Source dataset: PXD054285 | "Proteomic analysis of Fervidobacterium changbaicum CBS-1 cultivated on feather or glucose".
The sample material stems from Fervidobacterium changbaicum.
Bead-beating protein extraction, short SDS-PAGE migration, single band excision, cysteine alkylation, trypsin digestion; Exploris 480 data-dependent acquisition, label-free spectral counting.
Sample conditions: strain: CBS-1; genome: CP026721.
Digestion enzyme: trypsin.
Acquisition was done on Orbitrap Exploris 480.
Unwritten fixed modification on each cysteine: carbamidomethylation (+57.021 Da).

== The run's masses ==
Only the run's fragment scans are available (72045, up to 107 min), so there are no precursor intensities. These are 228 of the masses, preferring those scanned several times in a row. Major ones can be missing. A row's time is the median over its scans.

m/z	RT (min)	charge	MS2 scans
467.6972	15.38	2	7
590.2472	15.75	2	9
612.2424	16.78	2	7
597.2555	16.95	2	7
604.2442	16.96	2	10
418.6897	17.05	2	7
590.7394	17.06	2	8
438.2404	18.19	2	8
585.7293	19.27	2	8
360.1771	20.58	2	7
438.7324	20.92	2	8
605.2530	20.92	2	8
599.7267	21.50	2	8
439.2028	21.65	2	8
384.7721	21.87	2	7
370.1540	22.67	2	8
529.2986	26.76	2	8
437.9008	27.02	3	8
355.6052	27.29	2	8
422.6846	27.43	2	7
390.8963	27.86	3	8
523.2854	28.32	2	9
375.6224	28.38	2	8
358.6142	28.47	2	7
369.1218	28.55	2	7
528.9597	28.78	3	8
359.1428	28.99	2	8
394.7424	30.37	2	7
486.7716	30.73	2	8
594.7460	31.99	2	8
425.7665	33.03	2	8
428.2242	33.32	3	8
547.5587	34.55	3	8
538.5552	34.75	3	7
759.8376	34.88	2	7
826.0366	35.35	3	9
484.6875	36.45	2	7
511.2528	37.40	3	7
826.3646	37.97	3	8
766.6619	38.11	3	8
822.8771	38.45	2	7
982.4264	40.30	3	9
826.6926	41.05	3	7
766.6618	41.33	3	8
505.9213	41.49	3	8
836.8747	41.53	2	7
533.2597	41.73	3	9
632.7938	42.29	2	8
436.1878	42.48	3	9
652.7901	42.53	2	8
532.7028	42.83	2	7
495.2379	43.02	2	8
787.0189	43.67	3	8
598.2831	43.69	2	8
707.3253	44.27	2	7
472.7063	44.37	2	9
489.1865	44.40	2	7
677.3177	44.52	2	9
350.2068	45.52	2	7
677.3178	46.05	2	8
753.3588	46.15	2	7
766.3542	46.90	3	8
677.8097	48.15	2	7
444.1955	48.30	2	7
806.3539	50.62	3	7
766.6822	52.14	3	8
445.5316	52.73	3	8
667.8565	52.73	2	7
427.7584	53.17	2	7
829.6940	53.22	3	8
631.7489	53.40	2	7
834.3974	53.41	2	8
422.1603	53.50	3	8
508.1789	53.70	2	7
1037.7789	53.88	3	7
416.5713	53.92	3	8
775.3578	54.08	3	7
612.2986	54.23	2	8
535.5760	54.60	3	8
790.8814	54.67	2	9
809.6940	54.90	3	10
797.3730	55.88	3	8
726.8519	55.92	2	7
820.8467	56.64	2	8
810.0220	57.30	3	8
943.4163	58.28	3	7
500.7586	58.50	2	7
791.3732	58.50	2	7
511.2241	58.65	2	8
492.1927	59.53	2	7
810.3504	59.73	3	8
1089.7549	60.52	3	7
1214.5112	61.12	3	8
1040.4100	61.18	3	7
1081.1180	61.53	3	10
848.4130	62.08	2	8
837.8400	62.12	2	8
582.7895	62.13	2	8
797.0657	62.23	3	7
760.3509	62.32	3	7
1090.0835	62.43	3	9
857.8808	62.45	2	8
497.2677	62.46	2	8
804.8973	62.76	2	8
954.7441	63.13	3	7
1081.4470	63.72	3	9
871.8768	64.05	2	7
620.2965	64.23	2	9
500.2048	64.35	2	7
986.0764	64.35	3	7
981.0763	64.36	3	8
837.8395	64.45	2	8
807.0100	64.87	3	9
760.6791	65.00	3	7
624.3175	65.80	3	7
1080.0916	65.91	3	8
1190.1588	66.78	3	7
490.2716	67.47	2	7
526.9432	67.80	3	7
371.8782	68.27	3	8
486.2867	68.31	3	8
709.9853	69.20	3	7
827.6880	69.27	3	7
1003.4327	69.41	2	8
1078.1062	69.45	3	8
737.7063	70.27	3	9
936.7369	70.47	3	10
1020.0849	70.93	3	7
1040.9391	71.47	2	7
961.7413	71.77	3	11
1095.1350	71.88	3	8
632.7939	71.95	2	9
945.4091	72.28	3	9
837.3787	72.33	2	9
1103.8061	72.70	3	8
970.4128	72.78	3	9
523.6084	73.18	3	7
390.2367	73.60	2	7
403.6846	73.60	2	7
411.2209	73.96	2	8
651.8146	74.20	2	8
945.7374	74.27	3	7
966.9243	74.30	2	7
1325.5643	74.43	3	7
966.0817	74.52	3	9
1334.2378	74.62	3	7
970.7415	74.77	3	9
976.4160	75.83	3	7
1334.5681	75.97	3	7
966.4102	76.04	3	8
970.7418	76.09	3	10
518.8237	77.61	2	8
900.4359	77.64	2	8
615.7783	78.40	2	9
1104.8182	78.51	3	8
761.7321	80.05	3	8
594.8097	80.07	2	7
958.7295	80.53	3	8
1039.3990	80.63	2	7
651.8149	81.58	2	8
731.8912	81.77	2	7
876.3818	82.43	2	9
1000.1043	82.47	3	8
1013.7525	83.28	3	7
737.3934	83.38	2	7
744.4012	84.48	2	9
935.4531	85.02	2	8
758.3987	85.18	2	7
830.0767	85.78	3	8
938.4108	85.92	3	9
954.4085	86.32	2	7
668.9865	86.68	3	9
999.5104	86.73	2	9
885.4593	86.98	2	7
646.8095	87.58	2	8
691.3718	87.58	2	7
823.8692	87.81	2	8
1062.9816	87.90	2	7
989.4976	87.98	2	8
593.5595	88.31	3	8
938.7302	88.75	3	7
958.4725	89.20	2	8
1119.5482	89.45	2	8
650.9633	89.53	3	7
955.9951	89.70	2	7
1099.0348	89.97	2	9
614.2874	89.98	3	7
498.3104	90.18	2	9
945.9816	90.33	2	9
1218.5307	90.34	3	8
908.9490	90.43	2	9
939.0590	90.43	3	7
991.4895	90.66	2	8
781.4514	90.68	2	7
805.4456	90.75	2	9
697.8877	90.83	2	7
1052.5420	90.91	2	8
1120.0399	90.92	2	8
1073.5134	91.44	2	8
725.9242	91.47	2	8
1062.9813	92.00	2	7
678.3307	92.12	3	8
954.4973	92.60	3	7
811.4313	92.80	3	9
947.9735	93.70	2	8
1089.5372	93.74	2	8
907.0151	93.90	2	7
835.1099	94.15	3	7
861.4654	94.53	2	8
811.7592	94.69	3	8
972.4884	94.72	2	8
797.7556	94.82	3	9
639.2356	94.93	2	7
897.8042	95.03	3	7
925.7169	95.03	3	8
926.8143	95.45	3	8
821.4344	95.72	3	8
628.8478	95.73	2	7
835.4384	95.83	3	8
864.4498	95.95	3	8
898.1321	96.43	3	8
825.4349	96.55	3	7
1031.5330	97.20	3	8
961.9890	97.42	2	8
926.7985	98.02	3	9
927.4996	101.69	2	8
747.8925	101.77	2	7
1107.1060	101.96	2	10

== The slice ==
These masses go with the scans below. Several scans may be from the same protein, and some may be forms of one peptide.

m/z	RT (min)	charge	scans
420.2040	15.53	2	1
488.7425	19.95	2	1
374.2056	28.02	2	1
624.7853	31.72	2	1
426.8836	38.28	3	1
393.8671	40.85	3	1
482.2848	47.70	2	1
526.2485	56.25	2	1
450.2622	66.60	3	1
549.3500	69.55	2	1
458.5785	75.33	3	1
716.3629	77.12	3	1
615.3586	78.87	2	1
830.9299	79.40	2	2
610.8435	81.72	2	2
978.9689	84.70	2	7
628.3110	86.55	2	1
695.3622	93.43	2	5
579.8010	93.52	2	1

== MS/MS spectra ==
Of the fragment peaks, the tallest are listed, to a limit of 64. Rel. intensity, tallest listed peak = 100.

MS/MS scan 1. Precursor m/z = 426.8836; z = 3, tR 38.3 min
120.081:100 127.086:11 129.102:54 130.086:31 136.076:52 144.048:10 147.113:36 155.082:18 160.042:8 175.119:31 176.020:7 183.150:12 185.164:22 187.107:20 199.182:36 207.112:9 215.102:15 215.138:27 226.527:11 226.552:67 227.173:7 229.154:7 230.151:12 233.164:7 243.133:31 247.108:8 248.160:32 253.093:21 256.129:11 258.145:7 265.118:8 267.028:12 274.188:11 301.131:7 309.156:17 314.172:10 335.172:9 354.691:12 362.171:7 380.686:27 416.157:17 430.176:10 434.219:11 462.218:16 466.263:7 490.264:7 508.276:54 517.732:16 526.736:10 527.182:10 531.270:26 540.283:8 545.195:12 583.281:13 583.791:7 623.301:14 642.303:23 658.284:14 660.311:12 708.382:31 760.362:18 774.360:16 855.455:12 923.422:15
Peak labels: 147.113 (y(1)+ +K), 248.160 (y(2)+ +T), 508.276 (y(4)+ +PY), 623.301 (y(5)+ +D), 760.362 (y(6)+ +H), 380.686 (y(6)++), 923.422 (y(7)+ +Y), 462.218 (y(7)++), 526.736 (y(8)++ +E), 583.281 (y(9)++ +L), 227.173 (b(2)+ +IL), 129.102 (y(1)-H2O+), 130.086 (y(1)-NH3+), 230.151 (y(2)-H2O+), 490.264 (y(4)-H2O+), 517.732 (y(8)-H2O++), 199.182 (a(2)+), 362.171 (internal-PYT), 416.157 (internal-YHD), 545.195 (internal-EYHD), 136.076 (immonium Y)
Shortlist:
1. ILEYHDPYTK, probability 0.99
Protein: HD-GYP domain-containing protein (CBS1_05525, A0ABX5QUQ5)

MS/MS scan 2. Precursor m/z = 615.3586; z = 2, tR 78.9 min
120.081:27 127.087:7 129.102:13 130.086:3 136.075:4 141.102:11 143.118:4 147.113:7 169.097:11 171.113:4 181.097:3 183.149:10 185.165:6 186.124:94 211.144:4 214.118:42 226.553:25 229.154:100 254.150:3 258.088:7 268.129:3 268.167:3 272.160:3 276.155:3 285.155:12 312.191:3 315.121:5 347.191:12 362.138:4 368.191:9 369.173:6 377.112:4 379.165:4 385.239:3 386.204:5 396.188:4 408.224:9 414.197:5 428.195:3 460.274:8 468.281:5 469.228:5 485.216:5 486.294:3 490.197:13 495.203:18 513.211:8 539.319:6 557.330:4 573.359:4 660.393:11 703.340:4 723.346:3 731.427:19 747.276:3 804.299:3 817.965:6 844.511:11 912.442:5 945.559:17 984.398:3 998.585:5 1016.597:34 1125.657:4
Peak labels: 147.113 (y(1)+ +K), 276.155 (y(2)+ +E), 347.191 (y(3)+ +A), 460.274 (y(4)+ +I), 573.359 (y(5)+ +L), 660.393 (y(6)+ +S), 731.427 (y(7)+ +A), 844.511 (y(8)+ +L), 945.559 (y(9)+ +T), 1016.597 (y(10)+ +A), 214.118 (b(2)+ +NV), 285.155 (b(3)+ +A), 386.204 (b(4)+ +T), 129.102 (y(1)-H2O+), 130.086 (y(1)-NH3+), 998.585 (y(10)-H2O+), 268.129 (b(3)-NH3+), 368.191 (b(4)-H2O+), 369.173 (b(4)-NH3+), 186.124 (a(2)+), 143.118 (internal-VA-CO), 171.113 (internal-VA), 254.150 (internal-VAT-H2O), 272.160 (internal-VAT)
Shortlist:
1. NVATLASLIAEK, probability 0.99
Protein: HD-GYP domain-containing protein (CBS1_05525, A0ABX5QUQ5)

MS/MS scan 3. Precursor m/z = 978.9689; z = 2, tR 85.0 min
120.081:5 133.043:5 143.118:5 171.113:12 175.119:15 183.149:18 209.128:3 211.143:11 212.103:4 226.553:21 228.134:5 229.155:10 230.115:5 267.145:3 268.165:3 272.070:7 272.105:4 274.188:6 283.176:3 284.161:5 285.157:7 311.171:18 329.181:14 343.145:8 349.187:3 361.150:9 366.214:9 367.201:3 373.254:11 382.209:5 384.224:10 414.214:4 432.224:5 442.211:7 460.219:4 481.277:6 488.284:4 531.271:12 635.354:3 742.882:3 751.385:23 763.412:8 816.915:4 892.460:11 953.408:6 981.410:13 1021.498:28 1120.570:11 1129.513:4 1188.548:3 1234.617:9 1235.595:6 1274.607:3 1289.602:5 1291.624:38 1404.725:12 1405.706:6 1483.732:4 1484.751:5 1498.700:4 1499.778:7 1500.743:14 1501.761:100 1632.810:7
Peak labels: 175.119 (y(1)+ +R), 274.188 (y(2)+ +V), 373.254 (y(3)+ +V), 1500.743 (y(12)+), 228.134 (b(2)+ +NI), 120.081 (immonium F), 133.043 (immonium C(cam))
Shortlist:
1. NIDNLPM(ox)YVNSFCVVR, probability 0.35
2. something unlisted, probability 0.65
Protein: DDE domain-containing protein (CBS1_02315, A0ABX5QR22), if the peptide is right

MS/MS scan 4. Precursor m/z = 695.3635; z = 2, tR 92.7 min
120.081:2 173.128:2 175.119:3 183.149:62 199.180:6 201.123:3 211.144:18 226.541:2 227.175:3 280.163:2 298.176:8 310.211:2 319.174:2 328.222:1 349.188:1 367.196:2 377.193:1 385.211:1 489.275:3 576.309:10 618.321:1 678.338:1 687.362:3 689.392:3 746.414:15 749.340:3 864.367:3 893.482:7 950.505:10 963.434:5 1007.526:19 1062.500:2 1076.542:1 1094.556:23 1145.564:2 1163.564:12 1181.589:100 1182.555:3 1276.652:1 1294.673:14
Peak labels: 175.119 (y(1)+ +R), 377.193 (y(3)+ +AM), 749.340 (y(6)+ +AWD), 864.367 (y(7)+ +D), 963.434 (y(8)+ +V), 1062.500 (y(9)+ +V), 227.175 (b(2)+ +II), 328.222 (b(3)+ +T), 310.211 (b(3)-H2O+), 199.180 (a(2)+)
Shortlist:
1. IITVVDAWDAMR, probability 0.90
Protein: HD-GYP domain-containing protein (CBS1_05525, A0ABX5QUQ5)

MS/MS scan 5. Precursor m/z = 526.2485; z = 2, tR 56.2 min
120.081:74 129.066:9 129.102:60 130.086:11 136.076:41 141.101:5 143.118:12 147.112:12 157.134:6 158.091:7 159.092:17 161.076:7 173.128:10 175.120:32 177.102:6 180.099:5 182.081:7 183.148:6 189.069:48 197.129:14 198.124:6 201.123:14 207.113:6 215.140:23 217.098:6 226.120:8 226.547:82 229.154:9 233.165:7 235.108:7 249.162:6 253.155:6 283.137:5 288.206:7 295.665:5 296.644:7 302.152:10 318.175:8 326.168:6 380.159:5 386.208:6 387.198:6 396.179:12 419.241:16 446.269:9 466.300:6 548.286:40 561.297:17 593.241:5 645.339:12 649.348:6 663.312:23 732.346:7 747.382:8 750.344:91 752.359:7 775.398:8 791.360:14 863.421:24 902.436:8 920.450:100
Peak labels: 175.120 (y(1)+ +R), 288.206 (y(2)+ +I), 419.241 (y(3)+ +M), 548.286 (y(4)+ +E), 663.312 (y(5)+ +D), 750.344 (y(6)+ +S), 863.421 (y(7)+ +L), 920.450 (y(8)+ +G), 189.069 (b(2)+ +MG), 302.152 (b(3)+ +L), 158.091 (y(1)-NH3+), 902.436 (y(8)-H2O+), 161.076 (a(2)+), 173.128 (internal-LS-CO), 201.123 (internal-LS)
Shortlist:
1. MGLSDEMIR, probability 0.99
Protein: HD-GYP domain-containing protein (CBS1_05525, A0ABX5QUQ5)

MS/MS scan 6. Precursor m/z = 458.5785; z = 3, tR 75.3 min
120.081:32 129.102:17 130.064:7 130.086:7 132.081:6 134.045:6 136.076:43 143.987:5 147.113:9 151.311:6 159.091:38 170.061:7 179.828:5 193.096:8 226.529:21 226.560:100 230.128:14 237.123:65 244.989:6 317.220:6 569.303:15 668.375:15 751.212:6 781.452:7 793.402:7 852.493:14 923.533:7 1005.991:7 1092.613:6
Peak labels: 147.113 (y(1)+ +K), 317.220 (y(3)+ +IG), 569.303 (y(5)+ +HD), 668.375 (y(6)+ +V), 781.452 (y(7)+ +L), 852.493 (y(8)+ +A), 923.533 (y(9)+ +A), 129.102 (y(1)-H2O+), 130.086 (y(1)-NH3+), 237.123 (a(2)+), 136.076 (immonium Y), 159.091 (immonium W)
Shortlist:
1. TYWAALVHDIGK, probability 0.99
Protein: HD-GYP domain-containing protein (CBS1_05525, A0ABX5QUQ5)

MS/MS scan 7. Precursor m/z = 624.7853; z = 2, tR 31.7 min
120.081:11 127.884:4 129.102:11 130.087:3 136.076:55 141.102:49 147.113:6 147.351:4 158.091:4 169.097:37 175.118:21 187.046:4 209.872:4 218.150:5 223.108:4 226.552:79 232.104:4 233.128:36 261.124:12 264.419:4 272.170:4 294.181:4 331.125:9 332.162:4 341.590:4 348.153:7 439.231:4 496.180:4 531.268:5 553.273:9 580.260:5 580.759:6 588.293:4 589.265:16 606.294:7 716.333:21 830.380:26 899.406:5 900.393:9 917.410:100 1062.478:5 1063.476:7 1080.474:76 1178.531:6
Peak labels: 175.118 (y(1)+ +R), 439.231 (y(3)+ +YT), 553.273 (y(4)+ +N), 716.333 (y(5)+ +Y), 830.380 (y(6)+ +N), 917.410 (y(7)+ +S), 1080.474 (y(8)+ +Y), 589.265 (y(9)++ +P), 169.097 (b(2)+ +AP), 332.162 (b(3)+ +Y), 158.091 (y(1)-NH3+), 899.406 (y(7)-H2O+), 900.393 (y(7)-NH3+), 580.260 (y(9)-H2O++), 580.759 (y(9)-NH3++), 141.102 (a(2)+), 233.128 (internal-PY-CO), 261.124 (internal-PY), 348.153 (internal-PYS), 136.076 (immonium Y)
Shortlist:
1. APYSNYNYTR, probability 0.99
Protein: Peptidase S8 (CBS1_03285, A0ABX5QQX6)

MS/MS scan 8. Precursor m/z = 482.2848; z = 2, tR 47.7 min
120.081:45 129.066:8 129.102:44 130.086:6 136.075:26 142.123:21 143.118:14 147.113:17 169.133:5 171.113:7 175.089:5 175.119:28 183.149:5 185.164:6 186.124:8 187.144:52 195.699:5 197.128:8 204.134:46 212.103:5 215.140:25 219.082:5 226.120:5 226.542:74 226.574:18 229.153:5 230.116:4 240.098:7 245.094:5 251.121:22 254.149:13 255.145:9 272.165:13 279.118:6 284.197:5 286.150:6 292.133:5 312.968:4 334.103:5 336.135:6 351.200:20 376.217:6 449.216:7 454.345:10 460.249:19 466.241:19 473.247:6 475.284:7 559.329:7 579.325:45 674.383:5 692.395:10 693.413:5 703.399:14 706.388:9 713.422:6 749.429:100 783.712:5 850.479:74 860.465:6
Peak labels: 175.119 (y(1)+ +R), 466.241 (y(3)+ +YQ), 579.325 (y(4)+ +L), 749.429 (y(6)+ +GI), 850.479 (y(7)+ +T), 215.140 (b(2)+ +IT), 286.150 (y(2)-NH3+), 449.216 (y(3)-NH3+), 197.128 (b(2)-H2O+), 254.149 (b(3)-H2O+), 187.144 (a(2)+), 143.118 (internal-GI-CO), 171.113 (internal-GI), 284.197 (internal-GIL), 136.075 (immonium Y)
Shortlist:
1. ITGILYQR, probability 0.99
Protein: Inorganic phosphate transporter (CBS1_05070, A0AAE6CDW3)

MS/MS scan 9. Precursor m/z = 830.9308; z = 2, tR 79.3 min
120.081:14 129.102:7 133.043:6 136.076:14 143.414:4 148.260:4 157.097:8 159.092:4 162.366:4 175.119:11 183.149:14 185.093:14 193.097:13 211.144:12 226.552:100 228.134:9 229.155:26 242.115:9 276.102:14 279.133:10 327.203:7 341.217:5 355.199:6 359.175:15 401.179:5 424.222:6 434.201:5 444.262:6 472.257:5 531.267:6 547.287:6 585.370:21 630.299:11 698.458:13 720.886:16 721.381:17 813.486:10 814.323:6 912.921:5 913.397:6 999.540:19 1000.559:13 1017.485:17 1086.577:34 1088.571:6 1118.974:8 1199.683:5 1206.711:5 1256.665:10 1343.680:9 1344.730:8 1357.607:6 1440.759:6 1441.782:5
Peak labels: 175.119 (y(1)+ +R), 585.370 (y(5)+), 698.458 (y(6)+ +I), 813.486 (y(7)+ +D), 999.540 (y(9)+ +GE), 1086.577 (y(10)+ +S), 1199.683 (y(11)+ +L), 1256.665 (y(12)+ +G), 1440.759 (y(14)+ +PS), 720.886 (y(14)++), 193.097 (a(2)+), 242.115 (internal-PSG), 355.199 (internal-PSGL), 136.076 (immonium Y), 721.381 (y(14)++ isotope)
Shortlist:
1. GYPSGLSGEDIPLISR, probability 0.99
Protein: HD-GYP domain-containing protein (CBS1_05525, A0ABX5QUQ5)

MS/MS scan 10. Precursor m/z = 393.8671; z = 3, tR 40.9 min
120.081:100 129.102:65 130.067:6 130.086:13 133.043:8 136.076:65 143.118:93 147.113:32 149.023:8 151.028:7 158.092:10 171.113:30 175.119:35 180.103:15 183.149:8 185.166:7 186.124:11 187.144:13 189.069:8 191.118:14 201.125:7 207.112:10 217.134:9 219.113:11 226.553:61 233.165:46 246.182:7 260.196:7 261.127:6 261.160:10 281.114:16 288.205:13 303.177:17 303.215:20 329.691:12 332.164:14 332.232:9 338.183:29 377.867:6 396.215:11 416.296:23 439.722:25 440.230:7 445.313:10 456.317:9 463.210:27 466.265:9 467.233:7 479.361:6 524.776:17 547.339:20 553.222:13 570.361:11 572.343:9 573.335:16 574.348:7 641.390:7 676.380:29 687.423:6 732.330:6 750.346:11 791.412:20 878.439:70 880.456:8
Against scan 5, this peptide measures about 128.10 Da heavier. Shared peaks include that scan's b(2)+. Moved by the same mass: scan 5's y(1)+ to 303.215 (y(2)+ here), y(2)+ to 416.296 (y(3)+ here), y(3)+ to 547.339 (y(4)+ here), y(4)+ to 676.380 (y(5)+ here), y(5)+ to 791.412 (y(6)+ here).
Peak labels: 147.113 (y(1)+ +K), 303.215 (y(2)+ +R), 416.296 (y(3)+ +I), 547.339 (y(4)+ +M), 676.380 (y(5)+ +E), 791.412 (y(6)+ +D), 878.439 (y(7)+ +S), 439.722 (y(7)++), 524.776 (y(9)++ +GL), 189.069 (b(2)+ +MG), 129.102 (y(1)-H2O+), 130.086 (y(1)-NH3+), 329.691 (y(5)-H2O++)
Shortlist:
1. MGLSDEMIRK, probability 0.99
Protein: HD-GYP domain-containing protein (CBS1_05525, A0ABX5QUQ5)

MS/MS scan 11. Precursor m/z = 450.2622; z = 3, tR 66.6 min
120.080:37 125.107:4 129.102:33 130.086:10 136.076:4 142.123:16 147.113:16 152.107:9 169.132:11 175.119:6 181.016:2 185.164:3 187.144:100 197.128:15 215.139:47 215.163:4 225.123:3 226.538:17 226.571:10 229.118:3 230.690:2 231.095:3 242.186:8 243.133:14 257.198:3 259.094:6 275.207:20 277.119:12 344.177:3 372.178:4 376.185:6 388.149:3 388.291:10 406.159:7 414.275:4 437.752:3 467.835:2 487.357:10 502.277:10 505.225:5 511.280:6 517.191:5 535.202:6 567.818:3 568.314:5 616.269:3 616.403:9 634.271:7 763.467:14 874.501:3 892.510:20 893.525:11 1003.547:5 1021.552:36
Peak labels: 147.113 (y(1)+ +K), 275.207 (y(2)+ +K), 388.291 (y(3)+ +I), 487.357 (y(4)+ +V), 616.403 (y(5)+ +E), 763.467 (y(6)+ +F), 892.510 (y(7)+ +E), 1021.552 (y(8)+ +E), 511.280 (y(8)++), 567.818 (y(9)++ +I), 215.139 (b(2)+ +LT), 129.102 (y(1)-H2O+), 130.086 (y(1)-NH3+), 257.198 (y(2)-H2O+), 874.501 (y(7)-H2O+), 437.752 (y(7)-H2O++), 1003.547 (y(8)-H2O+), 502.277 (y(8)-H2O++), 197.128 (b(2)-H2O+), 187.144 (a(2)+), 225.123 (internal-IE-H2O), 229.118 (internal-EV), 231.095 (internal-EE-CO), 242.186 (internal-IK), 243.133 (internal-IE), 259.094 (internal-EE), 277.119 (internal-EF), 372.178 (internal-IEE), 376.185 (internal-FEV), 388.149 (internal-EEF-H2O), 406.159 (internal-EEF), 505.225 (internal-EFEV), 535.202 (internal-EEFE), 120.080 (immonium F)
Shortlist:
1. LTIEEFEVIKK, probability 0.99
Protein: HD-GYP domain-containing protein (CBS1_05525, A0ABX5QUQ5)

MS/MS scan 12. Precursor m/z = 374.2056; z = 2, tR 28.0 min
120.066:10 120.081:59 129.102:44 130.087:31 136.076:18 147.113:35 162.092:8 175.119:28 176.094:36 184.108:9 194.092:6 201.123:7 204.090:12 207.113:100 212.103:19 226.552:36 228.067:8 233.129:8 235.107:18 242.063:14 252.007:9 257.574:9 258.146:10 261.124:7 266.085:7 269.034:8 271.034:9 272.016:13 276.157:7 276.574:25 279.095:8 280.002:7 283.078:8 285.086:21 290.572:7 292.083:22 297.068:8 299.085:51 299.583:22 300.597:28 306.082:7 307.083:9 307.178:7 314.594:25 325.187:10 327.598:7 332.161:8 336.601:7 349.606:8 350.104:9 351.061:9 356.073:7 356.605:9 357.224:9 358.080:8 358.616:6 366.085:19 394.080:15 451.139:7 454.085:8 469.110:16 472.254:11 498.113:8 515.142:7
Peak labels: -
Shortlist: unknown

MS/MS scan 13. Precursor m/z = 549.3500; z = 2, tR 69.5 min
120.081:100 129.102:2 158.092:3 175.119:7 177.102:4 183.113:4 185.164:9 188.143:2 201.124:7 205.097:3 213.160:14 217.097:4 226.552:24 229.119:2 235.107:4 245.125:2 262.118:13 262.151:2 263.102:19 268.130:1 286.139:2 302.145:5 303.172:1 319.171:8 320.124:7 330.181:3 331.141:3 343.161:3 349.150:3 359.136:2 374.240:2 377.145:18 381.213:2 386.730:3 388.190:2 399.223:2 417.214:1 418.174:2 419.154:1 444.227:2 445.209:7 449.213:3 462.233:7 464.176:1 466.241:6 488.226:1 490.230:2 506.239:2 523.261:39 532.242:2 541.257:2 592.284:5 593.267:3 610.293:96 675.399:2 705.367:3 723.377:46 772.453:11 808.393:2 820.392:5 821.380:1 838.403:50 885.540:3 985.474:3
Peak labels: 374.240 (y(3)+ +LNK), 675.399 (y(6)+ +STI), 772.453 (y(7)+ +P), 386.730 (y(7)++), 885.540 (y(8)+ +I), 213.160 (b(2)+ +IV), 129.102 (y(1)-H2O+), 185.164 (a(2)+)
Shortlist:
1. IVIPSTILNK, probability 0.90
Protein: HD-GYP domain-containing protein (CBS1_05525, A0ABX5QUQ5)

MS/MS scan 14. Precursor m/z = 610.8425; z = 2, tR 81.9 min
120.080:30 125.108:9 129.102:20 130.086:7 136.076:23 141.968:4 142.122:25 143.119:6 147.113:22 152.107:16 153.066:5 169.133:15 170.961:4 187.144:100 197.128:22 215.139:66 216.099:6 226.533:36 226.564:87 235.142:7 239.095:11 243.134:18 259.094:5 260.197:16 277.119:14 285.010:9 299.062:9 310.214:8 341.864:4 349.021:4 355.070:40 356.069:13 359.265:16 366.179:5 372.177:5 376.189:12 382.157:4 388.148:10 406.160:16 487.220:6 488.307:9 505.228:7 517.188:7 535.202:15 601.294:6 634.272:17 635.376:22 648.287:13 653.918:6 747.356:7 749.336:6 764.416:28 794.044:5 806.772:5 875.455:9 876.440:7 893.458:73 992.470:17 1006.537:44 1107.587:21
Against scan 11, the neutral mass is about 128.09 Da lighter. Shared peaks include that scan's b(2)+ and y(1)+. Moved by the same mass: that scan's y(3)+ to 260.197 (y(2)+ here), y(4)+ to 359.265 (y(3)+ here), y(5)+ to 488.307 (y(4)+ here), y(6)+ to 635.376 (y(5)+ here), y(7)+ to 764.416 (y(6)+ here).
Peak labels: 147.113 (y(1)+ +K), 260.197 (y(2)+ +I), 359.265 (y(3)+ +V), 488.307 (y(4)+ +E), 635.376 (y(5)+ +F), 764.416 (y(6)+ +E), 893.458 (y(7)+ +E), 1006.537 (y(8)+ +I), 1107.587 (y(9)+ +T), 215.139 (b(2)+ +LT), 129.102 (y(1)-H2O+), 130.086 (y(1)-NH3+), 875.455 (y(7)-H2O+), 876.440 (y(7)-NH3+), 197.128 (b(2)-H2O+), 310.214 (b(3)-H2O+), 187.144 (a(2)+), 243.134 (internal-IE), 259.094 (internal-EE), 277.119 (internal-EF), 372.177 (internal-IEE), 376.189 (internal-FEV), 388.148 (internal-EEF-H2O), 406.160 (internal-EEF), 505.228 (internal-EFEV), 535.202 (internal-EEFE), 120.080 (immonium F)
Shortlist:
1. LTIEEFEVIK, probability 0.99
Protein: HD-GYP domain-containing protein (CBS1_05525, A0ABX5QUQ5)

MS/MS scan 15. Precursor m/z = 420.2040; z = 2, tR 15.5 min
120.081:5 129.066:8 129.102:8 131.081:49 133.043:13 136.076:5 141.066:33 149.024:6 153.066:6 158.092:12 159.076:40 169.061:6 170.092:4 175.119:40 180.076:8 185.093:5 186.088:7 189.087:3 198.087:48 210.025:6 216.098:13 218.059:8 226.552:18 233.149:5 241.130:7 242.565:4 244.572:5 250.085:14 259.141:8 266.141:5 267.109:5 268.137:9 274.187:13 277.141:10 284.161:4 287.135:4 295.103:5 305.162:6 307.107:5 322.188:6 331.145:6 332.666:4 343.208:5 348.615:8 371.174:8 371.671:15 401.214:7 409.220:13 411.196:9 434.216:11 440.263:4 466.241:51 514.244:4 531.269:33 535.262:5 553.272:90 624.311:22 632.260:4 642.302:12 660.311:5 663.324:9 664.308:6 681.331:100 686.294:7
Peak labels: 175.119 (y(1)+ +R), 466.241 (y(4)+ +FGS), 553.272 (y(5)+ +S), 277.141 (y(5)++), 624.311 (y(6)+ +A), 681.331 (y(7)+ +G), 159.076 (b(2)+ +SA), 216.098 (b(3)+ +G), 287.135 (b(4)+ +A), 158.092 (y(1)-NH3+), 535.262 (y(5)-H2O+), 268.137 (y(5)-H2O++), 663.324 (y(7)-H2O+), 664.308 (y(7)-NH3+), 141.066 (b(2)-H2O+), 198.087 (b(3)-H2O+), 131.081 (a(2)+), 259.141 (a(4)+), 411.196 (prec-H2O++), 129.066 (internal-AG), 120.081 (immonium F)
Shortlist:
1. SAGASFGSR, probability 0.95

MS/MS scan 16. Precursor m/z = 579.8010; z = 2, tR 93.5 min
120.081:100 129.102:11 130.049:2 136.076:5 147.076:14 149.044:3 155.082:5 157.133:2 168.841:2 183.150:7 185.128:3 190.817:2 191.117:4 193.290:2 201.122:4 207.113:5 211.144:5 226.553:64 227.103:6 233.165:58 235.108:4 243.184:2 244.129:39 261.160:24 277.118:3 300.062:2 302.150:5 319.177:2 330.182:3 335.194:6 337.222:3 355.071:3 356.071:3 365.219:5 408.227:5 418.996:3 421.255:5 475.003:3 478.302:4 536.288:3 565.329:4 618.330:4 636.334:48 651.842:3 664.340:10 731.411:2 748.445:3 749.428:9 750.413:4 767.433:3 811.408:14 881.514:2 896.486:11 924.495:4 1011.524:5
Peak labels: 421.255 (y(3)+ +FVR), 536.288 (y(4)+ +D), 664.340 (y(5)+ +Q), 811.408 (y(6)+ +F), 924.495 (y(7)+ +L), 1011.524 (y(8)+ +S), 235.108 (b(2)+ +FS), 330.182 (b(3)-H2O+), 207.113 (a(2)+), 120.081 (immonium F)
Shortlist:
1. FSLFQDFVR, probability 0.99
Protein: DDE domain-containing protein (CBS1_02315, A0ABX5QR22)

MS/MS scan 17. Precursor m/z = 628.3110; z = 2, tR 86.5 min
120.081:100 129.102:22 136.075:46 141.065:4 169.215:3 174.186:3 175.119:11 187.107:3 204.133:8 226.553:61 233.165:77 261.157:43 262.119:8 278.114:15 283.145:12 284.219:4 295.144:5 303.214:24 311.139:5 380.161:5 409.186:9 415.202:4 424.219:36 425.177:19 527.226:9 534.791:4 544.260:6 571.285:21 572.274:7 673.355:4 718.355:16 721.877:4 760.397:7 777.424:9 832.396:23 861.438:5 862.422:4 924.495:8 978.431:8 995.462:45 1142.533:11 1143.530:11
Peak labels: 204.133 (y(2)+ +GK), 571.285 (y(5)+ +FYG), 718.355 (y(6)+ +F), 1142.533 (y(9)+ +FYN), 261.157 (b(2)+ +IF), 424.219 (b(3)+ +Y), 832.396 (b(6)+ +NFF), 995.462 (b(7)+ +Y), 129.102 (y(1)-H2O+), 187.107 (y(2)-NH3+), 978.431 (b(7)-NH3+), 233.165 (a(2)+), 262.119 (internal-NF), 278.114 (internal-YN), 283.145 (internal-FY-CO), 295.144 (internal-FF), 311.139 (internal-FY), 409.186 (internal-NFF), 425.177 (internal-FYN), 120.081 (immonium F), 136.075 (immonium Y), 1143.530 (y(9)+ isotope)
Shortlist:
1. IFYNFFYGGK, probability 0.99

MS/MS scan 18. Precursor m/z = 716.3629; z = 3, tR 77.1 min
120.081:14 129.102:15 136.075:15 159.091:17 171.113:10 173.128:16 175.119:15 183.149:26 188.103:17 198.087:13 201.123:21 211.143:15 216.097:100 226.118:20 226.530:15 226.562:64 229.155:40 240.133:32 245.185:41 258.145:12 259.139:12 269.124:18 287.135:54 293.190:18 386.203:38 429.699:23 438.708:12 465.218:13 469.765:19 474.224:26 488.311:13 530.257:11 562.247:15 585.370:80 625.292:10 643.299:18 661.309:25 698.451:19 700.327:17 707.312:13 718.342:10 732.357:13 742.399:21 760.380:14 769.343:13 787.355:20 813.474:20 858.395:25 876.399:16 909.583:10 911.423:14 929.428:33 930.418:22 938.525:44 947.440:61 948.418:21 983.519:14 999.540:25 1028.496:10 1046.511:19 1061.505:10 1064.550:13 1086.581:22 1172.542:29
Relative to scan 9, this peptide measures about 486.22 Da heavier. Recurring here: that scan's y(1)+, y(5)+, y(6)+, y(7)+, y(9)+ and y(10)+.
Peak labels: 175.119 (y(1)+ +R), 488.311 (y(4)+ +LIS), 585.370 (y(5)+ +P), 293.190 (y(5)++), 698.451 (y(6)+ +I), 813.474 (y(7)+ +D), 999.540 (y(9)+ +GE), 1086.581 (y(10)+ +S), 707.312 (b(6)+), 948.418 (b(9)+ +PSG), 1061.505 (b(10)+ +L), 930.418 (b(9)-H2O+), 240.133 (internal-SGL-H2O), 258.145 (internal-SGL), 136.075 (immonium Y), 159.091 (immonium W)
Shortlist:
1. WDGKGYPSGLSGEDIPLISR, probability 0.90
Protein: HD-GYP domain-containing protein (CBS1_05525, A0ABX5QUQ5)

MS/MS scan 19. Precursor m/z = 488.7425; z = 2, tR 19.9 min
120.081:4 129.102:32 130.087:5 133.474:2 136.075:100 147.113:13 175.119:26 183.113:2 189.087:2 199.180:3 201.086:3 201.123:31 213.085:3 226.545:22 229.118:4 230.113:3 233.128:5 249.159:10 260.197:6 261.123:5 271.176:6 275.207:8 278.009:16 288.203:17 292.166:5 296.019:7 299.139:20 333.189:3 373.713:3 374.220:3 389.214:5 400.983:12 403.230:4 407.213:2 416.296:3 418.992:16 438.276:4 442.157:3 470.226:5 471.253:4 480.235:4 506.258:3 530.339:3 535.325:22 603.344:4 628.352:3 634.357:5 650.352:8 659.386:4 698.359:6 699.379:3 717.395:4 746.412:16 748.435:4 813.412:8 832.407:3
Peak labels: 147.113 (y(1)+ +K), 275.207 (y(2)+ +K), 438.276 (y(3)+ +Y), 535.325 (y(4)+ +P), 650.352 (y(5)+ +D), 813.412 (y(6)+ +Y), 407.213 (y(6)++), 442.157 (b(3)+ +YYD), 129.102 (y(1)-H2O+), 130.087 (y(1)-NH3+), 299.139 (a(2)+), 480.235 (prec-NH3++), 136.075 (immonium Y)
Shortlist:
1. YYDPYKK, probability 0.99
Protein: Peptidase S8 (CBS1_03285, A0ABX5QQX6)
Likely also present: DISENIKR/2 at m/z 487.77, with 175.119 (y(1)+), 229.118 (b(2)+), 416.296 (y(3)+), 530.339 (y(4)+), 659.386 (y(5)+), 746.412 (y(6)+)

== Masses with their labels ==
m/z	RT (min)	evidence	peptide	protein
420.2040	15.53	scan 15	SAGASFGSR	-
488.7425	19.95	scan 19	YYDPYKK	Peptidase S8 (A0ABX5QQX6)
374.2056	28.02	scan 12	not assigned	-
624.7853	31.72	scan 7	APYSNYNYTR	Peptidase S8 (A0ABX5QQX6)
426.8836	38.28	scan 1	ILEYHDPYTK	HD-GYP domain-containing protein (A0ABX5QUQ5)
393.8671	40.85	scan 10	MGLSDEMIRK	HD-GYP domain-containing protein (A0ABX5QUQ5)
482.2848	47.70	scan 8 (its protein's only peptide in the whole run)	ITGILYQR	Inorganic phosphate transporter (A0AAE6CDW3) (rests on one peptide)
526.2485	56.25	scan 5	MGLSDEMIR	HD-GYP domain-containing protein (A0ABX5QUQ5)
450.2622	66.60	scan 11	LTIEEFEVIKK	HD-GYP domain-containing protein (A0ABX5QUQ5)
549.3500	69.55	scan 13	IVIPSTILNK	HD-GYP domain-containing protein (A0ABX5QUQ5)
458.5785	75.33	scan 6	TYWAALVHDIGK	HD-GYP domain-containing protein (A0ABX5QUQ5)
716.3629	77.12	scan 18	WDGKGYPSGLSGEDIPLISR	HD-GYP domain-containing protein (A0ABX5QUQ5)
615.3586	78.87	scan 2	NVATLASLIAEK	HD-GYP domain-containing protein (A0ABX5QUQ5)
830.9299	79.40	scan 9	GYPSGLSGEDIPLISR	HD-GYP domain-containing protein (A0ABX5QUQ5)
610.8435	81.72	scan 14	LTIEEFEVIK	HD-GYP domain-containing protein (A0ABX5QUQ5)
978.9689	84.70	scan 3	NIDNLPM(ox)YVNSFCVVR (only a guess)	DDE domain-containing protein (A0ABX5QR22), if the peptide is right
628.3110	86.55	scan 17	IFYNFFYGGK	-
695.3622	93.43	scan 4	IITVVDAWDAMR	HD-GYP domain-containing protein (A0ABX5QUQ5)
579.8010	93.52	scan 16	FSLFQDFVR	DDE domain-containing protein (A0ABX5QR22)

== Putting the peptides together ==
- Scans 1, 2, 4, 5, 6, 9, 10, 11, 13, 14 and 18: 11 peptides of HD-GYP domain-containing protein (CBS1_05525, A0ABX5QUQ5). These scans cover residues 8-17, 22-65, 69-79 and 108-139 of its 183 residues.
- Scans 7 and 19: 2 peptides of Peptidase S8 (CBS1_03285, A0ABX5QQX6). These scans cover residues 312-328 of its 439 residues.